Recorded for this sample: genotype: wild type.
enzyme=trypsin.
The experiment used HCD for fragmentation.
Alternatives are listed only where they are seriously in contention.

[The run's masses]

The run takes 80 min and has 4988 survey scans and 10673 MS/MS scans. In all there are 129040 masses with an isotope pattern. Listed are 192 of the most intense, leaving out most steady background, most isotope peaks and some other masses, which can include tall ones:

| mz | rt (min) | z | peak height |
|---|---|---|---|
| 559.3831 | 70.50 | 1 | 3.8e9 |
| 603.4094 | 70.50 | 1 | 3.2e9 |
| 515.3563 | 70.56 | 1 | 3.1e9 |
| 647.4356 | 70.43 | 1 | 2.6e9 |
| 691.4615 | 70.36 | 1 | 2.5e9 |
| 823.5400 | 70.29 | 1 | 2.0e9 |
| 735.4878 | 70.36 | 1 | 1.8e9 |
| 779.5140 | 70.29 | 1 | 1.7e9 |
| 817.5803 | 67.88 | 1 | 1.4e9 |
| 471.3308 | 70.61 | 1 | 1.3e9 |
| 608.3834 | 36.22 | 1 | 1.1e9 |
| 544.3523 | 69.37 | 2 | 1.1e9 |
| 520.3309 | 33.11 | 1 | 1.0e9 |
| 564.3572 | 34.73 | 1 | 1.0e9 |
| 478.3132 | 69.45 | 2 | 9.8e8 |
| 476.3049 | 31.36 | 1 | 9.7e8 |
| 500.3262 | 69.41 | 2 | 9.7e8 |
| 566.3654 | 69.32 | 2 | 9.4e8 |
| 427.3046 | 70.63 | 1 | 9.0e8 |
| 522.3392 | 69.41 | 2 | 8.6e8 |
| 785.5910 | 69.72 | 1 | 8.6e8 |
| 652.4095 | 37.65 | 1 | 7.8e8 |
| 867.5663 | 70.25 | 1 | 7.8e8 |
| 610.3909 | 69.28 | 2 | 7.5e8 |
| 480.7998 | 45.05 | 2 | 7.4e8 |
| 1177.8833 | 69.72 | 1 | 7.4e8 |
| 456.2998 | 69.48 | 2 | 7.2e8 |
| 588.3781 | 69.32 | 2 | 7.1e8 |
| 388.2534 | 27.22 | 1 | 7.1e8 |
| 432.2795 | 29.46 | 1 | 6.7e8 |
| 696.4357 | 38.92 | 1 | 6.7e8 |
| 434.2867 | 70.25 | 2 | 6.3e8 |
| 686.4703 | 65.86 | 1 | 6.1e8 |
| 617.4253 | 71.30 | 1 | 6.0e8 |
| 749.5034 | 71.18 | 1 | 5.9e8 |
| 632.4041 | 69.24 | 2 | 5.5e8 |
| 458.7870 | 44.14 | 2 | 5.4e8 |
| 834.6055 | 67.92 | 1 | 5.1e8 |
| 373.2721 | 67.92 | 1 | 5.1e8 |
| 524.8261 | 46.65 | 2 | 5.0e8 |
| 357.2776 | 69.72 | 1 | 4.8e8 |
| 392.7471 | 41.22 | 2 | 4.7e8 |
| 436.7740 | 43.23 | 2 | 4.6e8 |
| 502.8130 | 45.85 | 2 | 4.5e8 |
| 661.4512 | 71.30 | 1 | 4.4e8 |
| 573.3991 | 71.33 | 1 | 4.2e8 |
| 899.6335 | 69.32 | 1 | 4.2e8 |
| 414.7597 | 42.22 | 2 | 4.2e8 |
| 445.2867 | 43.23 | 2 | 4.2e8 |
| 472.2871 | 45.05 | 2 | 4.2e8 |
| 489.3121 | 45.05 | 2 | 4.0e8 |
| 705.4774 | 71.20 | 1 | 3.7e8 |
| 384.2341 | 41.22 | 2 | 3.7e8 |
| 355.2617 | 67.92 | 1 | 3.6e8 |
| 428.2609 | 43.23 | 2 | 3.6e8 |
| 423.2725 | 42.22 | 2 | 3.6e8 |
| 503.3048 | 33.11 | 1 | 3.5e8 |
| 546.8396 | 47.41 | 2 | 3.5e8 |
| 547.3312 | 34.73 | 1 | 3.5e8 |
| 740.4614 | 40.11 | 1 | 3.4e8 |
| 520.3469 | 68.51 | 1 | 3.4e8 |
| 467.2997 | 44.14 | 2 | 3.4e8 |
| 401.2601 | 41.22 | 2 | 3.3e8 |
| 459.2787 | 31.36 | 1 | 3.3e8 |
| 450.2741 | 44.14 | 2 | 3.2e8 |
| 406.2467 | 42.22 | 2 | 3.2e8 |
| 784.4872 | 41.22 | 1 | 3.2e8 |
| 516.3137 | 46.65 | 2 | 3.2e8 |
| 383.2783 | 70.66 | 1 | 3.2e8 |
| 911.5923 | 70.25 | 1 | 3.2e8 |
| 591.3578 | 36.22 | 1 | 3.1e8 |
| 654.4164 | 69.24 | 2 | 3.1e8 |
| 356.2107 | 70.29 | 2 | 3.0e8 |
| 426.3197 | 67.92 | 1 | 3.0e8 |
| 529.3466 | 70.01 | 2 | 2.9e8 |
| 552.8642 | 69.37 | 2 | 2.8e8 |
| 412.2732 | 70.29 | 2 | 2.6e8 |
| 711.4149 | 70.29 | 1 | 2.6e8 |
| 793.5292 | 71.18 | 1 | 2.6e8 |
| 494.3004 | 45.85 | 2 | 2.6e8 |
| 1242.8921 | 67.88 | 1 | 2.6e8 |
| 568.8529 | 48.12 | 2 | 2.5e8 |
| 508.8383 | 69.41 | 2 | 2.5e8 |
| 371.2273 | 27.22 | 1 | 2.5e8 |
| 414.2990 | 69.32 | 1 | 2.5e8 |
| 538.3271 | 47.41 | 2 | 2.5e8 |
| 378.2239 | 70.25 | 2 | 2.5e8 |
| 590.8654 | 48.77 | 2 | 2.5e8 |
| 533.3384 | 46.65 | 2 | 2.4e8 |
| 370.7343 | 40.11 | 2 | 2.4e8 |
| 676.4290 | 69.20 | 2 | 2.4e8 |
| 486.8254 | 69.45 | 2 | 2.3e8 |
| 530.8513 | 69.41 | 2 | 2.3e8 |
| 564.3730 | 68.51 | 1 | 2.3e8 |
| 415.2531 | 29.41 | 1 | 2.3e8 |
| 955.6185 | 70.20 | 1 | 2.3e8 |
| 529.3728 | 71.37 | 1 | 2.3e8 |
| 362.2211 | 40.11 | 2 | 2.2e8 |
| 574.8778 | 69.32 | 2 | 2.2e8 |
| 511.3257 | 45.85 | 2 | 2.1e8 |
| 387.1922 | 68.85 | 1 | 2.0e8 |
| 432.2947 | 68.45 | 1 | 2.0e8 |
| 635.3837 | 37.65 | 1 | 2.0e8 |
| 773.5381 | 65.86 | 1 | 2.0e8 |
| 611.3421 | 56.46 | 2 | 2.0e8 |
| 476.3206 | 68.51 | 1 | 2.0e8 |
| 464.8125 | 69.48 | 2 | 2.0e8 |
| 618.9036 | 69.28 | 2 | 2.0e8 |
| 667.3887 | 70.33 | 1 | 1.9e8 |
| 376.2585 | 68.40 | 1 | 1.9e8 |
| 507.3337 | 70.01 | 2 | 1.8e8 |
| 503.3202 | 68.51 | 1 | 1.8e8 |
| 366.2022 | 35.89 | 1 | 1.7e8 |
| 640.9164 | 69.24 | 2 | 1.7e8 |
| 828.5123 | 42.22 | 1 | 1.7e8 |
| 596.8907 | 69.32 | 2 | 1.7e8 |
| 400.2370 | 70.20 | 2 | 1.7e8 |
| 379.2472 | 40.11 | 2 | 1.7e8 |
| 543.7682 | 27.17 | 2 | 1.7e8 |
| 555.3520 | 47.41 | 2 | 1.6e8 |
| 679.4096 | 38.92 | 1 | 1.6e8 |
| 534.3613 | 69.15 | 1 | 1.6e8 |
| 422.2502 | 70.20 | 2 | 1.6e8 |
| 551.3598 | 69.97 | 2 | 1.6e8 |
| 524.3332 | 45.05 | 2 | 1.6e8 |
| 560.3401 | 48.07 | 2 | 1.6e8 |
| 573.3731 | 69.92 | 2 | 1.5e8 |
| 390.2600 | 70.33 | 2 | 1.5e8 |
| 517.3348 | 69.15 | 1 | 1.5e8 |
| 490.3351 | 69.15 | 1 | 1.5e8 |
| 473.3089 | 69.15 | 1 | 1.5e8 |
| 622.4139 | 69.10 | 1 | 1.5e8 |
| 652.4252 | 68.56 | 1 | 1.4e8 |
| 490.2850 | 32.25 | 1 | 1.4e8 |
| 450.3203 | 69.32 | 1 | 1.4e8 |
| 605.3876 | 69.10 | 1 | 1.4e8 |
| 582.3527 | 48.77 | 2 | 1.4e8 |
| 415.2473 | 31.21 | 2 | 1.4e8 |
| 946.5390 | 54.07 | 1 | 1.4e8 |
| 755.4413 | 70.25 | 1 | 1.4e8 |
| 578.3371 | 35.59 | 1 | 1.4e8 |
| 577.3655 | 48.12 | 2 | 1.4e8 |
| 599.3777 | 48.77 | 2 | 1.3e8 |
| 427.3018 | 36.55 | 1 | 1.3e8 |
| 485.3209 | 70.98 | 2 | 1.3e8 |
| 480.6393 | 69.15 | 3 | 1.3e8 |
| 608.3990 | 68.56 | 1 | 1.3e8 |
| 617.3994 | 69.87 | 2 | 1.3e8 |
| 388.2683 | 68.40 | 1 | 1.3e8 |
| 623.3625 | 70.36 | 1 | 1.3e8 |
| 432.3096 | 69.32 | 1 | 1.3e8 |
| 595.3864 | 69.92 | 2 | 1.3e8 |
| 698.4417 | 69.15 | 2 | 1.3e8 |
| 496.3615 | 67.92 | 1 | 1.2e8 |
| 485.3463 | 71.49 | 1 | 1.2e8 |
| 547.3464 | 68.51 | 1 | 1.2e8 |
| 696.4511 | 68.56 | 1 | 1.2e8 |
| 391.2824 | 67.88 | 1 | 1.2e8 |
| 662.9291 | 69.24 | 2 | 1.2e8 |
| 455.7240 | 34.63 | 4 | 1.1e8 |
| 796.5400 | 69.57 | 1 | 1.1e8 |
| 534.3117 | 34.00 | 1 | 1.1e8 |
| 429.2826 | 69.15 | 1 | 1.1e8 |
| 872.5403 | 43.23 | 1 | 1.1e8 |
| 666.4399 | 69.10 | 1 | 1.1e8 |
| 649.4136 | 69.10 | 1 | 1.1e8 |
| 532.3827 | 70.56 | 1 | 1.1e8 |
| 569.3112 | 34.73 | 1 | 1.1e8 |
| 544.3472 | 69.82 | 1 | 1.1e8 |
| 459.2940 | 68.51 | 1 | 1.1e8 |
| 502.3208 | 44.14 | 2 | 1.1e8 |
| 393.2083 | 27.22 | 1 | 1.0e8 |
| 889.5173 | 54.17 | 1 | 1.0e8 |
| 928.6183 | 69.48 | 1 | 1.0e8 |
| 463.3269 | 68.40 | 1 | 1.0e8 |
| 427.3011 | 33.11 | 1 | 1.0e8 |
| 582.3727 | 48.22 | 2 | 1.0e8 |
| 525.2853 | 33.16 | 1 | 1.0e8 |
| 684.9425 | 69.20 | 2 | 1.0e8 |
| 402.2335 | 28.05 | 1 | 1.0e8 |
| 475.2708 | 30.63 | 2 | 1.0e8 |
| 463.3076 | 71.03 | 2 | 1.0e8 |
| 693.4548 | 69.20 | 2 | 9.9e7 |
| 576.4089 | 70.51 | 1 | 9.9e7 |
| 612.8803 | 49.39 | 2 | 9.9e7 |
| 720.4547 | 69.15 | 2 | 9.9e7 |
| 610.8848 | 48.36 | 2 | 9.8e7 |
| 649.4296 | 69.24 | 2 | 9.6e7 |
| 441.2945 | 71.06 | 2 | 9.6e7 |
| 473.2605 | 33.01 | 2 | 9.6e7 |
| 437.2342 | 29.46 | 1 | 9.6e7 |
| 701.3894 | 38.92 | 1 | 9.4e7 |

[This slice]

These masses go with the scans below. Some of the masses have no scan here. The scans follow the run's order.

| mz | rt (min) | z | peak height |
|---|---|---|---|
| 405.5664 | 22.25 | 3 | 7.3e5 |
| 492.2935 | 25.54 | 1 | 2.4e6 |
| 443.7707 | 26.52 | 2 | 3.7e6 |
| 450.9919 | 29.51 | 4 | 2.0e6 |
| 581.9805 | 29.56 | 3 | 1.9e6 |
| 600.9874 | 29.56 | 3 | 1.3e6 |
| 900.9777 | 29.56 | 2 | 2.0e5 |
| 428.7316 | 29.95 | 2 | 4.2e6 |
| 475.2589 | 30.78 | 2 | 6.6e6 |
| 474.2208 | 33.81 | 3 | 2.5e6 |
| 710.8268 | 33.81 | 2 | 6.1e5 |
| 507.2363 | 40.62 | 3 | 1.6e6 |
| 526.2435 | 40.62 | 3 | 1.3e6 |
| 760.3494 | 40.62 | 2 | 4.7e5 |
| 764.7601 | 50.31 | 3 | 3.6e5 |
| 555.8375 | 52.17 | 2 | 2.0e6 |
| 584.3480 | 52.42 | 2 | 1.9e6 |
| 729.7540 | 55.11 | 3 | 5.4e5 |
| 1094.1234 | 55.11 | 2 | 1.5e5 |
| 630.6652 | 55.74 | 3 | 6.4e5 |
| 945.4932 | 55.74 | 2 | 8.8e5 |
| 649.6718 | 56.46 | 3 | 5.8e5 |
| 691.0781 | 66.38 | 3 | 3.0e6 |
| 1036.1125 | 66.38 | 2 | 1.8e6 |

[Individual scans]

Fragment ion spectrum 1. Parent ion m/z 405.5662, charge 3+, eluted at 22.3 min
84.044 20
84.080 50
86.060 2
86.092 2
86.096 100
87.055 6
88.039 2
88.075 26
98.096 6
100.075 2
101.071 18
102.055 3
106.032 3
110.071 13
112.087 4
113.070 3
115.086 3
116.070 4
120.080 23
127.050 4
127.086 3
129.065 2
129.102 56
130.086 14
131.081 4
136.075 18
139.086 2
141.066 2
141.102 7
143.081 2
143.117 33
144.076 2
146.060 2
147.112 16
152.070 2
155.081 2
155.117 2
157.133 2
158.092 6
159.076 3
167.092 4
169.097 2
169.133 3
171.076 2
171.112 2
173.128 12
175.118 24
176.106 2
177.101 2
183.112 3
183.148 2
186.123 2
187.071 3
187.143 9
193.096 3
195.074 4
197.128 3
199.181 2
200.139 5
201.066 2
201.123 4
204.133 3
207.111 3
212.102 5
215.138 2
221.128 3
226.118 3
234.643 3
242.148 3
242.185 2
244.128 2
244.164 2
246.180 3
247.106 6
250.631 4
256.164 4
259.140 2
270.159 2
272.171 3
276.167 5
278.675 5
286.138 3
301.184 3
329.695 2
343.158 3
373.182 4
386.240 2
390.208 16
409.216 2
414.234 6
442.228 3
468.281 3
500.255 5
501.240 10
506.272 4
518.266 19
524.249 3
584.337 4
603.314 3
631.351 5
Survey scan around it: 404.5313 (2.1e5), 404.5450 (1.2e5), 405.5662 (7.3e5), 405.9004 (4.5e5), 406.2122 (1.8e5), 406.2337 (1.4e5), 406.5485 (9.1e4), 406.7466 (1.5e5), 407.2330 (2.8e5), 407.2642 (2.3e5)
Ion assignments: 175.118: y1, 276.167: y2, 390.208: y3, 518.266: y4, 631.351: y5, 171.112: b1, 414.234: b3, 584.337: b5, 158.092: y1-17, 259.140: y2-17, 373.182: y3-17, 500.255: y4-18, 501.240: y4-17, 250.631: y4-18^2, 141.102: b2-18^2, 143.117: a1, 386.240: a3, 286.138: int(DAV), 84.044: imm(Q-17), 84.080: imm(K-17), 86.096: imm(L/I), 87.055: imm(N), 88.039: imm(D), 101.071: imm(Q), 112.087: imm(R-17)
What it could be: {"(+57.02)-LKDAVIQNTR": "70%", "none of these": "30%"}

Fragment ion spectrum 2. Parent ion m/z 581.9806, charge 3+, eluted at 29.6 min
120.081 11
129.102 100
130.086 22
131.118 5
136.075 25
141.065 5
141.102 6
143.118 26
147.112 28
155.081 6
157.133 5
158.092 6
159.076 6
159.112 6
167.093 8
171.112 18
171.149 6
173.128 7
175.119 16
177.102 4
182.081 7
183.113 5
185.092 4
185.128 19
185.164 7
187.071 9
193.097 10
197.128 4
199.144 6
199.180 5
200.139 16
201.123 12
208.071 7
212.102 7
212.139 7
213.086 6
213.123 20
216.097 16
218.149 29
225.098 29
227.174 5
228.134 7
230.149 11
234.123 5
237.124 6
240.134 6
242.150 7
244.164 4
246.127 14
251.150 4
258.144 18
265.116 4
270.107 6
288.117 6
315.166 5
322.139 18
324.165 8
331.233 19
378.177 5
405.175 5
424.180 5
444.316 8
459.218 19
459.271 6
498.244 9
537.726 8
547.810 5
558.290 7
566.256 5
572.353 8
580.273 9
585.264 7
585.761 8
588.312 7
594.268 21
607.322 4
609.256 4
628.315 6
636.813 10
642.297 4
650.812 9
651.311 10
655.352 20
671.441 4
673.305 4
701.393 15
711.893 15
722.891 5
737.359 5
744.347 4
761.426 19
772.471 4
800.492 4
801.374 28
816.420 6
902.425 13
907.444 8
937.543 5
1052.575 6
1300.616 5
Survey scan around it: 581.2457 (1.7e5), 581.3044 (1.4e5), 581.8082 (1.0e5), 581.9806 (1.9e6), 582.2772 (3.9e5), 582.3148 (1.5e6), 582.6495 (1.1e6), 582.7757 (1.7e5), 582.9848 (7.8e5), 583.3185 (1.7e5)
Ion assignments: 147.112: y1, 218.149: y2, 331.233: y3, 444.316: y4, 671.441: y6, 800.492: y7, 937.543: y8, 1052.575: y9, 722.891: y12^2, 171.112: b2, 594.268: b10^2, 1300.616: b11, 650.812: b11^2, 129.102: y1-18, 130.086: y1-17, 200.139: y2-18, 201.123: y2-17, 585.264: b10-18^2, 585.761: b10-17^2, 642.297: b11-17^2, 143.118: a2, 270.107: int(GET-18), 288.117: int(GET), 136.075: imm(Y), 651.311: b11^2 13C
What it could be: {"LGETYKDHENIIIAK": "99%"}

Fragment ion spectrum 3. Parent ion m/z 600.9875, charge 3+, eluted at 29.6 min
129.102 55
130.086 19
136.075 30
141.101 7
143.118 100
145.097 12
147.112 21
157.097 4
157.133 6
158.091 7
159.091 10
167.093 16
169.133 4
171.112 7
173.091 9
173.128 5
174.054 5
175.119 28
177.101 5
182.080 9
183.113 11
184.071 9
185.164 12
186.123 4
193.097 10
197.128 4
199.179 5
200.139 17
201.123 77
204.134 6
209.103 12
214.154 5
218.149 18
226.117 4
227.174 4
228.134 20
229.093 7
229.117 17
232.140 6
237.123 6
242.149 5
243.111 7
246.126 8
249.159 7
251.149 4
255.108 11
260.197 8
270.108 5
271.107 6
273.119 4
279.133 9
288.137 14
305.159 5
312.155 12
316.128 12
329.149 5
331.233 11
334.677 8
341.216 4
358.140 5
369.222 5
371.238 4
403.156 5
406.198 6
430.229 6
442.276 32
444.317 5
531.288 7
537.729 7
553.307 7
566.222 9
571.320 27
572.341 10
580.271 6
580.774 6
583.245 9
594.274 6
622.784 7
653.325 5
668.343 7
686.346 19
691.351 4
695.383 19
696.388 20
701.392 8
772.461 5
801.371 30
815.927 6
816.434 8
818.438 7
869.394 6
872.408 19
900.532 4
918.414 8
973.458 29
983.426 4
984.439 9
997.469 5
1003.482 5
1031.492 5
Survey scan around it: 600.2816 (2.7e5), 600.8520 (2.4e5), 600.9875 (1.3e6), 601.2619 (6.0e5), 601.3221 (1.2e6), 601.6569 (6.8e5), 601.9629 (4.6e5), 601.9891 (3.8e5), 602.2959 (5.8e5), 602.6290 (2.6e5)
Against scan 2, the neutral mass is about 57.02 Da heavier. The peaks in common include scan 2's y1, y2, y3 and y4. Shifted by that mass, divided by the ion's charge: scan 2's b2 to 228.134, b10^2 to 622.784.
Ion assignments: 147.112: y1, 218.149: y2, 331.233: y3, 444.317: y4, 815.927: y14^2, 171.112: b1, 228.134: b2, 622.784: b10^2, 129.102: y1-18, 130.086: y1-17, 201.123: y2-17, 984.439: b8-17, 143.118: a1, 200.139: a2, 341.216: int(NII), 136.075: imm(Y), 816.434: y14^2 13C
What it could be: {"(+57.02)-LGETYKDHENIIIAK": "85%", "none of these": "15%"}

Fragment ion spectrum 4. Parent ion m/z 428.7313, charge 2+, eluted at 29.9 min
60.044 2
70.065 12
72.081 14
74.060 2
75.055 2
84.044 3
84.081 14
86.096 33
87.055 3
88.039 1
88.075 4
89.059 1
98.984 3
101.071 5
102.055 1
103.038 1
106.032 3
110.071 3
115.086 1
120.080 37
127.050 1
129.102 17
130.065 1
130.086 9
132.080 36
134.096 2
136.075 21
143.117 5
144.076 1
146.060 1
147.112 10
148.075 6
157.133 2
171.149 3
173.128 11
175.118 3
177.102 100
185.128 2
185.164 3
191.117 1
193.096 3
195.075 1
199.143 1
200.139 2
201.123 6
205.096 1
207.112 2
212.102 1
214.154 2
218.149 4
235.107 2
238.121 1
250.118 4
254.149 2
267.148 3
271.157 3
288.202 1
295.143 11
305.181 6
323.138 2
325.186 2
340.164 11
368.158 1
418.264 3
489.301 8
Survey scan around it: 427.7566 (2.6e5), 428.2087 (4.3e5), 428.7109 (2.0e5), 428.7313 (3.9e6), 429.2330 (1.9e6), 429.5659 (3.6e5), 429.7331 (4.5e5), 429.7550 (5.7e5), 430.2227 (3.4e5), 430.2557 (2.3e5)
Ion assignments: 147.112: y1, 218.149: y2, 305.181: y3, 418.264: y4, 489.301: y5, 205.096: b1, 368.158: b2, 129.102: y1-18, 130.086: y1-17, 200.139: y2-18, 201.123: y2-17, 177.102: a1, 340.164: a2, 157.133: int(AL-28), 185.128: int(AL), 207.112: int(YA-28), 235.107: int(YA), 60.044: imm(S), 84.081: imm(K-17), 86.096: imm(L/I), 120.080: imm(F), 136.075: imm(Y)
What it could be: {"(+57.02)-FYALSAK": "75%", "none of these": "25%"}

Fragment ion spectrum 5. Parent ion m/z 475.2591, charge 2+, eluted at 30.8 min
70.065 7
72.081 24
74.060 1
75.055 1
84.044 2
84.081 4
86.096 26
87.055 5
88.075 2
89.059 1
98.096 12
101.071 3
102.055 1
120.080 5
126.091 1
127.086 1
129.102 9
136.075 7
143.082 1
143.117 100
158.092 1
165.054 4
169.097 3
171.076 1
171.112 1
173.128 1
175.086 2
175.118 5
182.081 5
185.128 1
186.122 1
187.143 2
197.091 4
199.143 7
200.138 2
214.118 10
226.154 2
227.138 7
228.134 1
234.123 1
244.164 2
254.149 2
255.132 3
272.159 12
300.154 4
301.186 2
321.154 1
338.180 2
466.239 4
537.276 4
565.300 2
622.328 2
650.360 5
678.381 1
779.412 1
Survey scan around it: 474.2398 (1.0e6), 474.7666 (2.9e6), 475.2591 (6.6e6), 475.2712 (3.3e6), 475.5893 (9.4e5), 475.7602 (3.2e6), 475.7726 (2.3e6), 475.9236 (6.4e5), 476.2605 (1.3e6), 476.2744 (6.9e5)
Ion assignments: 175.118: y1, 338.180: y2, 466.239: y3, 537.276: y4, 650.360: y5, 171.112: b1, 300.154: b2, 158.092: y1-17, 321.154: y2-17, 143.117: a1, 272.159: a2, 185.128: int(LA), 84.044: imm(E-18), 86.096: imm(L/I), 101.071: imm(Q), 102.055: imm(E), 136.075: imm(Y)
What it could be: {"(+57.02)-LELAQYR": "75%", "none of these": "25%"}

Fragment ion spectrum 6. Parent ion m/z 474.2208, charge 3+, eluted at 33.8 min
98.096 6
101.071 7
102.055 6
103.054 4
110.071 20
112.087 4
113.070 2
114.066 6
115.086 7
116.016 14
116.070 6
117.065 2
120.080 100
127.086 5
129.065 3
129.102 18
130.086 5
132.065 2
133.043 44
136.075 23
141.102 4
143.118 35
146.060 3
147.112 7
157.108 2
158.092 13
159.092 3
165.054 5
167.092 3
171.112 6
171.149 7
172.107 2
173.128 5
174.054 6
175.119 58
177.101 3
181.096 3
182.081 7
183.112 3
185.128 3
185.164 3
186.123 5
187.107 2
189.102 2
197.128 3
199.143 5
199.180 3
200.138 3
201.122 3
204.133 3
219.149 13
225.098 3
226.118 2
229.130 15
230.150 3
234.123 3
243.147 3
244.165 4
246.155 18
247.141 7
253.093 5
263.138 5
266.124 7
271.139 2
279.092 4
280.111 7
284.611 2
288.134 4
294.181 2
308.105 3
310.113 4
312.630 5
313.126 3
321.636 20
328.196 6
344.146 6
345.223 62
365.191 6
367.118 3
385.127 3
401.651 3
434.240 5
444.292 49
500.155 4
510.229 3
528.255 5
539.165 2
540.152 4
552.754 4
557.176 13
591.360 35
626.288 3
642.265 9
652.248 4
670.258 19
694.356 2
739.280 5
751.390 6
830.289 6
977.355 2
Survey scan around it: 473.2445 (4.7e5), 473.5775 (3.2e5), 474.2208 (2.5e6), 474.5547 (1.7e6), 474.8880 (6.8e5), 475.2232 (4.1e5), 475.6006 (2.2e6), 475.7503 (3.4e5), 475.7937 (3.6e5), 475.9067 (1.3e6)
Ion assignments: 175.119: y1, 246.155: y2, 345.223: y3, 444.292: y4, 591.360: y5, 751.390: y6, 385.127: b3, 500.155: b4, 557.176: b5, 279.092: b5^2, 670.258: b6, 830.289: b7, 977.355: b8, 157.108: y1-18, 158.092: y1-17, 229.130: y2-17, 328.196: y3-17, 367.118: b3-18, 539.165: b5-18, 652.248: b6-18, 133.043: a1, 642.265: a6, 143.118: int(GL-28), 171.112: int(GL), 171.149: int(VV-28), 199.143: int(VV), 219.149: int(FV-28), 225.098: int(SH), 247.141: int(FV), 253.093: int(HD), 280.111: int(C(+57.02)F-28), 308.105: int(C(+57.02)F), 310.113: int(HDG), 110.071: imm(H), 112.087: imm(R-17), 120.080: imm(F)
What it could be: {"C(+57.02)SHDGLC(+57.02)FVVAR": "99%"}

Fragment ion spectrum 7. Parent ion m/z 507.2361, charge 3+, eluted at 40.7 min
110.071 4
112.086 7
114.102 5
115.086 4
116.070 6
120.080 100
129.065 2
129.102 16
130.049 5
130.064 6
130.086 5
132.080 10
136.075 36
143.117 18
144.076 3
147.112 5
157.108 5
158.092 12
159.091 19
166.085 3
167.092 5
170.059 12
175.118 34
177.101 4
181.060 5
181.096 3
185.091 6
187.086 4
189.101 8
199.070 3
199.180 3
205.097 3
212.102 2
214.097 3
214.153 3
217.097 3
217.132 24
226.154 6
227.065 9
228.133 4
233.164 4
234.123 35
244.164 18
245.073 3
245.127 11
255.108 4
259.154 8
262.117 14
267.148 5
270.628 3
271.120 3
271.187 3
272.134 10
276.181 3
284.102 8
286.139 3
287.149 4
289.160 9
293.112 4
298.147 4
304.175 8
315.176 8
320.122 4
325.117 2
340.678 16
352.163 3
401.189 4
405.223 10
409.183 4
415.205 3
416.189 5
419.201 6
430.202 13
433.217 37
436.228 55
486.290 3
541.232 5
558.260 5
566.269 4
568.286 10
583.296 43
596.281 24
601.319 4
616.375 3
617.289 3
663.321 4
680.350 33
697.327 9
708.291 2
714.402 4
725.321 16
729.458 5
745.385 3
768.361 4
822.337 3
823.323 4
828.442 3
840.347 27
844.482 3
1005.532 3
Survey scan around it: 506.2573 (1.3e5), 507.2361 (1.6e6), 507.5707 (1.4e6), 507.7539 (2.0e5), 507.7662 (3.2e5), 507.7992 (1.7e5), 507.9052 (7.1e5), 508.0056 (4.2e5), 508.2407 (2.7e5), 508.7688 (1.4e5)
Ion assignments: 175.118: y1, 289.160: y2, 436.228: y3, 583.296: y4, 680.350: y5, 340.678: y5^2, 304.175: b2, 433.217: b3, 596.281: b4, 725.321: b5, 840.347: b6, 157.108: y1-18, 158.092: y1-17, 272.134: y2-17, 419.201: y3-17, 566.269: y4-17, 663.321: y5-17, 287.149: b2-17, 144.076: b2-17^2, 415.205: b3-18, 416.189: b3-17, 708.291: b5-17, 822.337: b6-18, 823.323: b6-17, 276.181: a2, 405.223: a3, 568.286: a4, 697.327: a5, 217.132: int(PF-28), 227.065: int(ED-18), 234.123: int(FN-28), 245.073: int(ED), 245.127: int(PF), 262.117: int(FN), 293.112: int(EY), 409.183: int(FFN), 112.086: imm(R-17), 120.080: imm(F), 136.075: imm(Y)
What it could be: {"RFEYEDPFFNR": "99%"}

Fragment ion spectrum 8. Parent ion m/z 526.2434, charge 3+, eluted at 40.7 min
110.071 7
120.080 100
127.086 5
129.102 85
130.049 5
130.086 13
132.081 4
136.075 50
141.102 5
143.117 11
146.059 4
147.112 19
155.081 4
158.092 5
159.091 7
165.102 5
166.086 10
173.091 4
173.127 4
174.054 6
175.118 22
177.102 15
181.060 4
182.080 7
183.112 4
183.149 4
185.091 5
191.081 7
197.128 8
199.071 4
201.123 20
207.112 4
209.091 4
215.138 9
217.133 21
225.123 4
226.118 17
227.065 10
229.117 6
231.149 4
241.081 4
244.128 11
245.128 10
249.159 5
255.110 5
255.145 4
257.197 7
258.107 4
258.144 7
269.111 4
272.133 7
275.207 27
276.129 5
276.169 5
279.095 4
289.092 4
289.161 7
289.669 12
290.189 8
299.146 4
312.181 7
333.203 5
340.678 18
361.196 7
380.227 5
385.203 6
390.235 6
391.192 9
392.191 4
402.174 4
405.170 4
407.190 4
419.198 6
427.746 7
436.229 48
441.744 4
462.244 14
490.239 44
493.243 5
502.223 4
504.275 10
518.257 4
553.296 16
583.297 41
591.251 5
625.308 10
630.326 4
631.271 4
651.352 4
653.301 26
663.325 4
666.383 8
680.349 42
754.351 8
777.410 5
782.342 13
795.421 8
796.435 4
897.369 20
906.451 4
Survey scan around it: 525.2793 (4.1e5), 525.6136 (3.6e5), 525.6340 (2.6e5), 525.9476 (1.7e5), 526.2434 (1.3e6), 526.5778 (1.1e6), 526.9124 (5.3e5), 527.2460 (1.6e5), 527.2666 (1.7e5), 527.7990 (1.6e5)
Against scan 7, this peptide measures about 57.02 Da heavier. The peaks in common include that scan's y1, y2, y3, y4, y5 and y5^2. Shifted by that mass: that scan's b2 to 361.196, b3 to 490.239, b4 to 653.301, b5 to 782.342, b6 to 897.369.
Ion assignments: 175.118: y1, 289.161: y2, 436.229: y3, 583.297: y4, 680.349: y5, 340.678: y5^2, 361.196: b2, 490.239: b3, 653.301: b4, 782.342: b5, 897.369: b6, 158.092: y1-17, 272.133: y2-17, 419.198: y3-17, 663.325: y5-17, 333.203: a2, 462.244: a3, 625.308: a4, 754.351: a5, 217.133: int(PF-28), 245.128: int(PF), 120.080: imm(F), 136.075: imm(Y)
What it could be: {"(+57.02)-RFEYEDPFFNR": "65%", "none of these": "35%"}

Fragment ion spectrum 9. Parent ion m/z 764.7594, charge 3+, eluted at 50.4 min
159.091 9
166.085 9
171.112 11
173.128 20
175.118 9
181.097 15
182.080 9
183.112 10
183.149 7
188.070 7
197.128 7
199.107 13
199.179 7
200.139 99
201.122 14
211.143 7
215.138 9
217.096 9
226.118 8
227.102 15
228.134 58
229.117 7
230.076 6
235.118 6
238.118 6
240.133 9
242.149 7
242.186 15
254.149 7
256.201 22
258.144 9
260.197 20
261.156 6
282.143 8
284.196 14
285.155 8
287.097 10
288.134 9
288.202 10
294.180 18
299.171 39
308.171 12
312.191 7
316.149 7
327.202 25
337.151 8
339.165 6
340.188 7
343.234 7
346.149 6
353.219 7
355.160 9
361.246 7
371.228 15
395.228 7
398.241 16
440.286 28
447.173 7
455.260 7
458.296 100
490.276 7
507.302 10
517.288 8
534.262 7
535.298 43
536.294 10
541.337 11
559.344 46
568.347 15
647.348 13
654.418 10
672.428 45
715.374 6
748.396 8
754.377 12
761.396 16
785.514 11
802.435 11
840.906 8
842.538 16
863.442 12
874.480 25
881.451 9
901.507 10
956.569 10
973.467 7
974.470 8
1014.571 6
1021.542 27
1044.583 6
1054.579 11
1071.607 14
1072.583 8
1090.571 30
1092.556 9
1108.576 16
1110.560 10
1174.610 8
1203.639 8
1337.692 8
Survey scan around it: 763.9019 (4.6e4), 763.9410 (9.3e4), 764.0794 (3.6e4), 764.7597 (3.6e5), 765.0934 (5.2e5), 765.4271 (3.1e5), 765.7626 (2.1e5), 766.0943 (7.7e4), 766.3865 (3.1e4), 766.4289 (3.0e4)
Ion assignments: 260.197: y2, 361.246: y3, 458.296: y4, 559.344: y5, 672.428: y6, 785.514: y7, 842.538: y8, 956.569: y9, 1071.607: y10, 228.134: b2, 299.171: b3, 398.241: b4, 535.298: b5, 761.396: b7, 874.480: b8, 1021.542: b9, 1108.576: b10, 754.377: b14^2, 242.186: y2-18, 343.234: y3-18, 440.286: y4-18, 541.337: y5-18, 654.418: y6-18, 1054.579: y10-17, 517.288: b5-18, 1090.571: b10-18, 1203.639: b11-18, 200.139: a2, 507.302: a5, 171.112: int(AV), 173.128: int(SI-28), 181.097: int(TP-18), 183.112: int(SI-18), 197.128: int(LT-18), 199.107: int(TP), 201.122: int(SI), 215.138: int(LT), 227.102: int(PE), 229.117: int(ID), 230.076: int(DN), 235.118: int(HP), 284.196: int(IAV), 285.155: int(NGL), 287.097: int(DNG), 294.180: int(LTP-18), 308.171: int(AVH), 312.191: int(LTP), 316.149: int(SID), 340.188: int(PEL)
What it could be: {"(+57.02)-GIAVHPELFSIDNGLLTPTLK": "75%", "none of these": "25%"}

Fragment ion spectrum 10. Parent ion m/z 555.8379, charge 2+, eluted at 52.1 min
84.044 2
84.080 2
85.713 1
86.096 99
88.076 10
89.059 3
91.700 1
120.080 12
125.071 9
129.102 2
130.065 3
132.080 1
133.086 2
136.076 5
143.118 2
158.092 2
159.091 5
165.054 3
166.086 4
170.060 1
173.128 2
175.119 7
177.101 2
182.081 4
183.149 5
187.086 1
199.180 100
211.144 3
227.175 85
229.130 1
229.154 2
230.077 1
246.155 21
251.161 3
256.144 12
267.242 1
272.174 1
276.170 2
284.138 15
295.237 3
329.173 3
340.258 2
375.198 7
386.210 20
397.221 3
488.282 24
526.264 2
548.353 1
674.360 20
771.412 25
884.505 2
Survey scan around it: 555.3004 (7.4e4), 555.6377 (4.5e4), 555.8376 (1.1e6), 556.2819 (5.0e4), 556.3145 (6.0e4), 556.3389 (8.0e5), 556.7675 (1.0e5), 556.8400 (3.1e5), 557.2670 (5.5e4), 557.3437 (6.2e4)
Ion assignments: 175.119: y1, 246.155: y2, 375.198: y3, 488.282: y4, 674.360: y5, 771.412: y6, 386.210: y6^2, 227.175: b2, 340.258: b3, 158.092: y1-17, 229.130: y2-17, 329.173: y5-17^2, 199.180: a2, 183.149: int(LP-28), 211.144: int(LP), 256.144: int(PW-28), 284.138: int(PW), 397.221: int(LPW), 526.264: int(PWLE), 84.044: imm(E-18), 86.096: imm(L/I), 159.091: imm(W)
What it could be: {"LLLPWLEAR": "99%"}

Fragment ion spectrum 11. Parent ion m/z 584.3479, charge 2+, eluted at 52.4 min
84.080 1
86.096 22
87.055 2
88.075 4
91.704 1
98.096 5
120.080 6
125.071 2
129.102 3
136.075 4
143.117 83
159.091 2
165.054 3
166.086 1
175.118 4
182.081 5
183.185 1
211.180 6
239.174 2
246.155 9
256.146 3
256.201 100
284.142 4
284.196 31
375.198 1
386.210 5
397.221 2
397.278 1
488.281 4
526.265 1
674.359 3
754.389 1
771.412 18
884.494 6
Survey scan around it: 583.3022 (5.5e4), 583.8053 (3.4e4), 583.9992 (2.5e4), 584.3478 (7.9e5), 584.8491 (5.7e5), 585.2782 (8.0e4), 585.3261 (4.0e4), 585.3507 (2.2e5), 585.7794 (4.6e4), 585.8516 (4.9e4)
Against scan 10, the neutral mass is about 57.02 Da heavier. Shared peaks include that scan's y1, y2, y3, y4, y5, y6 and y6^2. Moved by the same mass: that scan's b2 to 284.196, b3 to 397.278.
Ion assignments: 175.118: y1, 246.155: y2, 375.198: y3, 488.281: y4, 674.359: y5, 771.412: y6, 386.210: y6^2, 884.494: y7, 284.196: b2, 397.278: b3, 754.389: y6-17, 143.117: a1, 256.201: a2, 397.221: int(LPW), 526.265: int(PWLE), 86.096: imm(L/I), 159.091: imm(W)
What it could be: {"(+57.02)-LLLPWLEAR": "70%", "none of these": "30%"}

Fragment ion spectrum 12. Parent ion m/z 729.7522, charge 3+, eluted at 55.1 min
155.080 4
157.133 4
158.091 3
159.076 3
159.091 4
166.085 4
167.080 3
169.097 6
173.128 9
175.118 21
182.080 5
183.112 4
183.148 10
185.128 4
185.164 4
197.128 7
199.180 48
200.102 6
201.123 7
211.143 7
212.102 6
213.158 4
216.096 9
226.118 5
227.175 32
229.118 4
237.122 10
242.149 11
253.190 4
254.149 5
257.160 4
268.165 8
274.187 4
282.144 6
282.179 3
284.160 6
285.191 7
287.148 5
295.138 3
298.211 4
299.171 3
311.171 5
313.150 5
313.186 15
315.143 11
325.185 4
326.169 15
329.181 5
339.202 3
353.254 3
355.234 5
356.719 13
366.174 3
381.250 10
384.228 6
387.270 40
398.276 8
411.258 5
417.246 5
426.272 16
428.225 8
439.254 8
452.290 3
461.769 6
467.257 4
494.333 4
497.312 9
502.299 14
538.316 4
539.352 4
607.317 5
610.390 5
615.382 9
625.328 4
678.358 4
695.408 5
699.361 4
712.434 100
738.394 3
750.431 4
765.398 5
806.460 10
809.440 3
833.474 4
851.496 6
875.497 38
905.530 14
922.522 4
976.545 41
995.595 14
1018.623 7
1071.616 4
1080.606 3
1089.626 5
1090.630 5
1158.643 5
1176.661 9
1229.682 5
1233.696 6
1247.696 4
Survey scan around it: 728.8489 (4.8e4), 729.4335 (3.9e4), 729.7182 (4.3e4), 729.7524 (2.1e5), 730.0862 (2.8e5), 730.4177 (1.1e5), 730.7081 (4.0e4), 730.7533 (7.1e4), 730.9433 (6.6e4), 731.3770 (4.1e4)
Ion assignments: 175.118: y1, 274.187: y2, 387.270: y3, 502.299: y4, 615.382: y5, 712.434: y6, 356.719: y6^2, 875.497: y7, 976.545: y8, 1089.626: y9, 1176.661: y10, 1247.696: y11, 227.175: b2, 298.211: b3, 355.234: b4, 426.272: b5, 539.352: b6, 610.390: b7, 158.091: y1-17, 257.160: y2-17, 695.408: y6-17, 1071.616: y9-18, 1158.643: y10-18, 1229.682: y11-18, 851.496: b10-18, 1080.606: b13-18, 199.180: a2, 398.276: a5, 157.133: int(LA-28), 159.076: int(GT), 173.128: int(SL-28), 183.112: int(SL-18), 183.148: int(PL-28), 185.128: int(LA), 185.164: int(LV-28), 200.102: int(AGA), 201.123: int(SL), 211.143: int(PL), 213.158: int(LV), 229.118: int(LD), 242.149: int(LAG), 313.186: int(LAGA), 326.169: int(PLD), 439.254: int(PLDL), 1090.630: y9 13C
What it could be: {"LLAGALAGTTAASLTYPLDLVR": "99%"}

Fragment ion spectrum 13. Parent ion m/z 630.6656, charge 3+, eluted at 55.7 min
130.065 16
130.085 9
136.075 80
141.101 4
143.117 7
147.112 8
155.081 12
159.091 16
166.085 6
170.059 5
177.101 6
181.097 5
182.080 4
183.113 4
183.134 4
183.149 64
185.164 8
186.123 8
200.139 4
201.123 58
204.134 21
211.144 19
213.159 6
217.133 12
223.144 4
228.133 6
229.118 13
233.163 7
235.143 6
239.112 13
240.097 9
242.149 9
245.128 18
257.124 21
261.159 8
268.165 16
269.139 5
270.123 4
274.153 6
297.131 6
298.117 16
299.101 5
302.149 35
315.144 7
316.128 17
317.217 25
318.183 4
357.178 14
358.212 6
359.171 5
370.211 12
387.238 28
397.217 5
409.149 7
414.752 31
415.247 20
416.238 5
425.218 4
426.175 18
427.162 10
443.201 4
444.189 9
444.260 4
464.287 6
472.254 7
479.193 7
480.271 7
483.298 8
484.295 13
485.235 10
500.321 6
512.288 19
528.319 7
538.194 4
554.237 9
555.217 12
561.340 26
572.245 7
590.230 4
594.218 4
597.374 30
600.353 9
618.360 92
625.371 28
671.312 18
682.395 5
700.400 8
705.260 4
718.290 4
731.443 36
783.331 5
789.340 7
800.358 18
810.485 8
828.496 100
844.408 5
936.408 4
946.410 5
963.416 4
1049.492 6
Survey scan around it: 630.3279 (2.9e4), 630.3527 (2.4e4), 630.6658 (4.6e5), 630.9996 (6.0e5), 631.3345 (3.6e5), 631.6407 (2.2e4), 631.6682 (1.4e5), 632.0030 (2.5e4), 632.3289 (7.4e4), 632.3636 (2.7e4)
Ion assignments: 147.112: y1, 204.134: y2, 317.217: y3, 464.287: y4, 561.340: y5, 618.360: y6, 731.443: y7, 828.496: y8, 414.752: y8^2, 229.118: b2, 357.178: b3, 485.235: b4, 671.312: b5, 800.358: b6, 963.416: b7, 130.085: y1-17, 186.123: y2-18, 783.331: b6-17, 201.123: a2, 155.081: int(GP), 183.149: int(PL-28), 211.144: int(PL), 217.133: int(PF-28), 233.163: int(FL-28), 242.149: int(IQ), 245.128: int(PF), 257.124: int(QQ), 261.159: int(FL), 268.165: int(PLG), 298.117: int(WE-18), 302.149: int(GPF), 315.144: int(QW), 316.128: int(WE), 318.183: int(FLG), 358.212: int(PFL), 426.175: int(QWE-18), 443.201: int(QQW), 444.189: int(QWE), 479.193: int(WEY), 512.288: int(PLGPF), 572.245: int(QQWE), 625.371: int(PLGPFL), 136.075: imm(Y), 159.091: imm(W)
What it could be: {"DIQQWEYVPLGPFLGK": "99%"}

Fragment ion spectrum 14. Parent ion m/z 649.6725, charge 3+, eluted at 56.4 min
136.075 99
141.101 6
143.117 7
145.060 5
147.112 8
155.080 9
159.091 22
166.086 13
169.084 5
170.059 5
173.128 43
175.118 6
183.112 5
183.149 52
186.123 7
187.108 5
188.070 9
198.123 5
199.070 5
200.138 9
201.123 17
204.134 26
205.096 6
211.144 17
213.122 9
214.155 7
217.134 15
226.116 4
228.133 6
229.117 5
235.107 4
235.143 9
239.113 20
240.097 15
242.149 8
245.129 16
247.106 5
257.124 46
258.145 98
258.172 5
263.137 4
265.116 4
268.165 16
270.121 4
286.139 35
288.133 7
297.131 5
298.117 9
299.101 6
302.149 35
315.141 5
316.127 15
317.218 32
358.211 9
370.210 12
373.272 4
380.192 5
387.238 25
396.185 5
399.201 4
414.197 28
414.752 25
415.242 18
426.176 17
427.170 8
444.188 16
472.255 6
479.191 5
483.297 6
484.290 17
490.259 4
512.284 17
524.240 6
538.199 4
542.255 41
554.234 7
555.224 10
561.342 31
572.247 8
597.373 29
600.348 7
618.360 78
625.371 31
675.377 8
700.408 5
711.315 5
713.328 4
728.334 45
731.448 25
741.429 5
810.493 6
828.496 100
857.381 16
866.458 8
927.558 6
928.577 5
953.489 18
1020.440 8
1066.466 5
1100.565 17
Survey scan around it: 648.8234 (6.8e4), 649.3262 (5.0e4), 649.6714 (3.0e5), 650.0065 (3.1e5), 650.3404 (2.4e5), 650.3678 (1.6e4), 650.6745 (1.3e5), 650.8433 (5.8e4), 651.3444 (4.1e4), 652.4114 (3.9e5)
Relative to scan 13, the neutral mass is about 57.02 Da heavier. The peaks in common include scan 13's y1, y2, y3, y5, y6, y7, y8 and y8^2. Moved by the same mass: that scan's b2 to 286.139, b3 to 414.197, b4 to 542.255, b5 to 728.334, b6 to 857.381.
Ion assignments: 147.112: y1, 204.134: y2, 317.218: y3, 561.342: y5, 618.360: y6, 731.448: y7, 828.496: y8, 414.752: y8^2, 927.558: y9, 286.139: b2, 414.197: b3, 542.255: b4, 728.334: b5, 857.381: b6, 1020.440: b7, 186.123: y2-18, 187.108: y2-17, 396.185: b3-18, 524.240: b4-18, 145.060: a1, 258.145: a2, 155.080: int(GP), 183.149: int(PL-28), 211.144: int(PL), 214.155: int(IQ-28), 217.134: int(PF-28), 235.143: int(YV-28), 242.149: int(IQ), 245.129: int(PF), 257.124: int(QQ), 263.137: int(YV), 268.165: int(PLG), 288.133: int(WE-28), 298.117: int(WE-18), 302.149: int(GPF), 316.127: int(WE), 358.211: int(PFL), 370.210: int(IQQ), 426.176: int(QWE-18), 444.188: int(QWE), 479.191: int(WEY), 512.284: int(PLGPF), 572.247: int(QQWE), 625.371: int(PLGPFL), 136.075: imm(Y), 159.091: imm(W)
What it could be: {"(+57.02)-DIQQWEYVPLGPFLGK": "70%", "none of these": "30%"}

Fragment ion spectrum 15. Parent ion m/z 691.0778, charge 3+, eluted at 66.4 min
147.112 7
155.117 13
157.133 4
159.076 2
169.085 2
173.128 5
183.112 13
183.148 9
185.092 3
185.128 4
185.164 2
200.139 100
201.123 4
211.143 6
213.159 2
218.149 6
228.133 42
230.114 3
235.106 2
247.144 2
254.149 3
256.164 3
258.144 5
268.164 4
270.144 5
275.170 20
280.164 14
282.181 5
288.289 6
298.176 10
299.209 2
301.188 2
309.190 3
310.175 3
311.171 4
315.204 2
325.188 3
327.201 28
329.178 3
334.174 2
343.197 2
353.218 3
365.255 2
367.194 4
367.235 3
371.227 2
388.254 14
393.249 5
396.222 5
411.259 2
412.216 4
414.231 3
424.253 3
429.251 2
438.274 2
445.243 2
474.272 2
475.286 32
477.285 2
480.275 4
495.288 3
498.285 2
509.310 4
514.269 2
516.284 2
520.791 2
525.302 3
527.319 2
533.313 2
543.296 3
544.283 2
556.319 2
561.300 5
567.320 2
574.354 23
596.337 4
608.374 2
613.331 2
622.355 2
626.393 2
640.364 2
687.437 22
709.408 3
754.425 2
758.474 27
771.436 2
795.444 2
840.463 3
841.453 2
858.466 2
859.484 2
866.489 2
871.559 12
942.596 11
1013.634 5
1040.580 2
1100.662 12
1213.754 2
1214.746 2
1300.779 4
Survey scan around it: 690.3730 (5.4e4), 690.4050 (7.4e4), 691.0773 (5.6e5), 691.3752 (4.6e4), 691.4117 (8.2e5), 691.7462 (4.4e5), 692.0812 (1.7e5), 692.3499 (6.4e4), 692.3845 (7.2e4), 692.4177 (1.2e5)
Ion assignments: 147.112: y1, 218.149: y2, 275.170: y3, 388.254: y4, 475.286: y5, 574.354: y6, 687.437: y7, 758.474: y8, 871.559: y9, 942.596: y10, 1013.634: y11, 1100.662: y12, 1213.754: y13, 1300.779: y14, 228.133: b2, 327.201: b3, 474.272: b4, 561.300: b5, 771.436: b7, 858.466: b8, 201.123: y2-17, 258.144: y3-17, 371.227: y4-17, 309.190: b3-18, 310.175: b3-17, 543.296: b5-18, 840.463: b8-18, 1040.580: b10-18, 200.139: a2, 299.209: a3, 157.133: int(AL-28), 159.076: int(SA), 183.148: int(PL-28), 185.092: int(SP), 185.128: int(AL), 185.164: int(IV-28), 211.143: int(PL), 213.159: int(IV), 230.114: int(SAA), 235.106: int(FS), 247.144: int(VF), 256.164: int(AAL), 280.164: int(SPL-18), 298.176: int(SPL), 329.178: int(SLGA), 334.174: int(VFS), 343.197: int(ISAA), 411.259: int(PLSI), 445.243: int(FSPL)
What it could be: {"NIVFSPLSISAALALVSLGAK": "99%"}

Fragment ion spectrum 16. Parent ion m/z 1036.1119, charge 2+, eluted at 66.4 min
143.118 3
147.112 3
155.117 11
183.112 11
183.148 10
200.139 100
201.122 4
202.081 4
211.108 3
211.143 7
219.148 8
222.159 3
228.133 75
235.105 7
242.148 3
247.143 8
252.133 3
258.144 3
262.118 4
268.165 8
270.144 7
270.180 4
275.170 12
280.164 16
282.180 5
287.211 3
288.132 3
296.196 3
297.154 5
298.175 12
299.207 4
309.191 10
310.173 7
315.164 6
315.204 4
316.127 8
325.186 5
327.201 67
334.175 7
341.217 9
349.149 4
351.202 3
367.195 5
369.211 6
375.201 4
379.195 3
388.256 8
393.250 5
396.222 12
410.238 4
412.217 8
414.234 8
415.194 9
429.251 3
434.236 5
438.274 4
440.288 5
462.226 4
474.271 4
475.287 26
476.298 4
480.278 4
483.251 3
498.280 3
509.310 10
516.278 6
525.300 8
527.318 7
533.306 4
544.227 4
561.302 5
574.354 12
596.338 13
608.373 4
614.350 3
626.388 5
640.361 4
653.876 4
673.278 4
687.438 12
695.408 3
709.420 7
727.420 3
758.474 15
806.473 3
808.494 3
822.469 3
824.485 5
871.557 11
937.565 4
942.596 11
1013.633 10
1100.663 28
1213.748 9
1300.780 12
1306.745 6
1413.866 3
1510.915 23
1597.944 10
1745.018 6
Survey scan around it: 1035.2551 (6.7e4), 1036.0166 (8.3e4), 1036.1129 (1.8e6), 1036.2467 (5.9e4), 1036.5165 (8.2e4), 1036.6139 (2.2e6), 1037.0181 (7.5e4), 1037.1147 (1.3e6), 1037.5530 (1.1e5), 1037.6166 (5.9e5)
The same neutral mass as scan 15, in a different charge state and at about the same time. The peaks in common include that scan's y7, y8, y9, y10, y11, y12, y13 and y14.
Ion assignments: 147.112: y1, 275.170: y3, 388.256: y4, 475.287: y5, 574.354: y6, 687.438: y7, 758.474: y8, 871.557: y9, 942.596: y10, 1013.633: y11, 1100.663: y12, 1213.748: y13, 1300.780: y14, 1413.866: y15, 1510.915: y16, 1597.944: y17, 1745.018: y18, 228.133: b2, 327.201: b3, 474.271: b4, 561.302: b5, 201.122: y2-17, 258.144: y3-17, 211.108: b2-17, 309.191: b3-18, 310.173: b3-17, 200.139: a2, 299.207: a3, 533.306: a5, 183.148: int(PL-28), 211.143: int(PL), 219.148: int(VF-28), 235.105: int(FS), 242.148: int(LGA), 247.143: int(VF), 280.164: int(SPL-18), 298.175: int(SPL), 334.175: int(VFS)
What it could be: {"NIVFSPLSISAALALVSLGAK": "99%"}

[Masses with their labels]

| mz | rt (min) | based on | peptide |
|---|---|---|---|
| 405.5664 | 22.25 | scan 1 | (+57.02)-LKDAVIQNTR (uncertain) |
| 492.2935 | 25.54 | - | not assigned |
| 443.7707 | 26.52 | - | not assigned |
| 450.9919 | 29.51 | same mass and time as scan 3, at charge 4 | (+57.02)-LGETYKDHENIIIAK |
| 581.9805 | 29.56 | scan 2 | LGETYKDHENIIIAK |
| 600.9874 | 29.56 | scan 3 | (+57.02)-LGETYKDHENIIIAK |
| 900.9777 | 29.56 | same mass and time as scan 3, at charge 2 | (+57.02)-LGETYKDHENIIIAK |
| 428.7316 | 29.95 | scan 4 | (+57.02)-FYALSAK (uncertain) |
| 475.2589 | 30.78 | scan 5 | (+57.02)-LELAQYR (uncertain) |
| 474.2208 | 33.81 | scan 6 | C(+57.02)SHDGLC(+57.02)FVVAR |
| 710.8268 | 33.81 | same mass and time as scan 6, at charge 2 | C(+57.02)SHDGLC(+57.02)FVVAR |
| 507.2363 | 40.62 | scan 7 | RFEYEDPFFNR |
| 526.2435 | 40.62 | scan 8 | (+57.02)-RFEYEDPFFNR (uncertain) |
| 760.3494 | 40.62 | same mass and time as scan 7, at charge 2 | RFEYEDPFFNR |
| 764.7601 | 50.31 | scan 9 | (+57.02)-GIAVHPELFSIDNGLLTPTLK (uncertain) |
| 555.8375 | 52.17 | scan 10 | LLLPWLEAR |
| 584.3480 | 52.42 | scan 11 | (+57.02)-LLLPWLEAR (uncertain) |
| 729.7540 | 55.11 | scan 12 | LLAGALAGTTAASLTYPLDLVR |
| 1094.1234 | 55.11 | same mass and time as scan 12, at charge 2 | LLAGALAGTTAASLTYPLDLVR |
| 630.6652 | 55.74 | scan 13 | DIQQWEYVPLGPFLGK |
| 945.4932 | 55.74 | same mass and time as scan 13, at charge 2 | DIQQWEYVPLGPFLGK |
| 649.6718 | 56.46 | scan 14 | (+57.02)-DIQQWEYVPLGPFLGK (uncertain) |
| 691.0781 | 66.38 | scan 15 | NIVFSPLSISAALALVSLGAK |
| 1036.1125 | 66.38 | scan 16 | NIVFSPLSISAALALVSLGAK |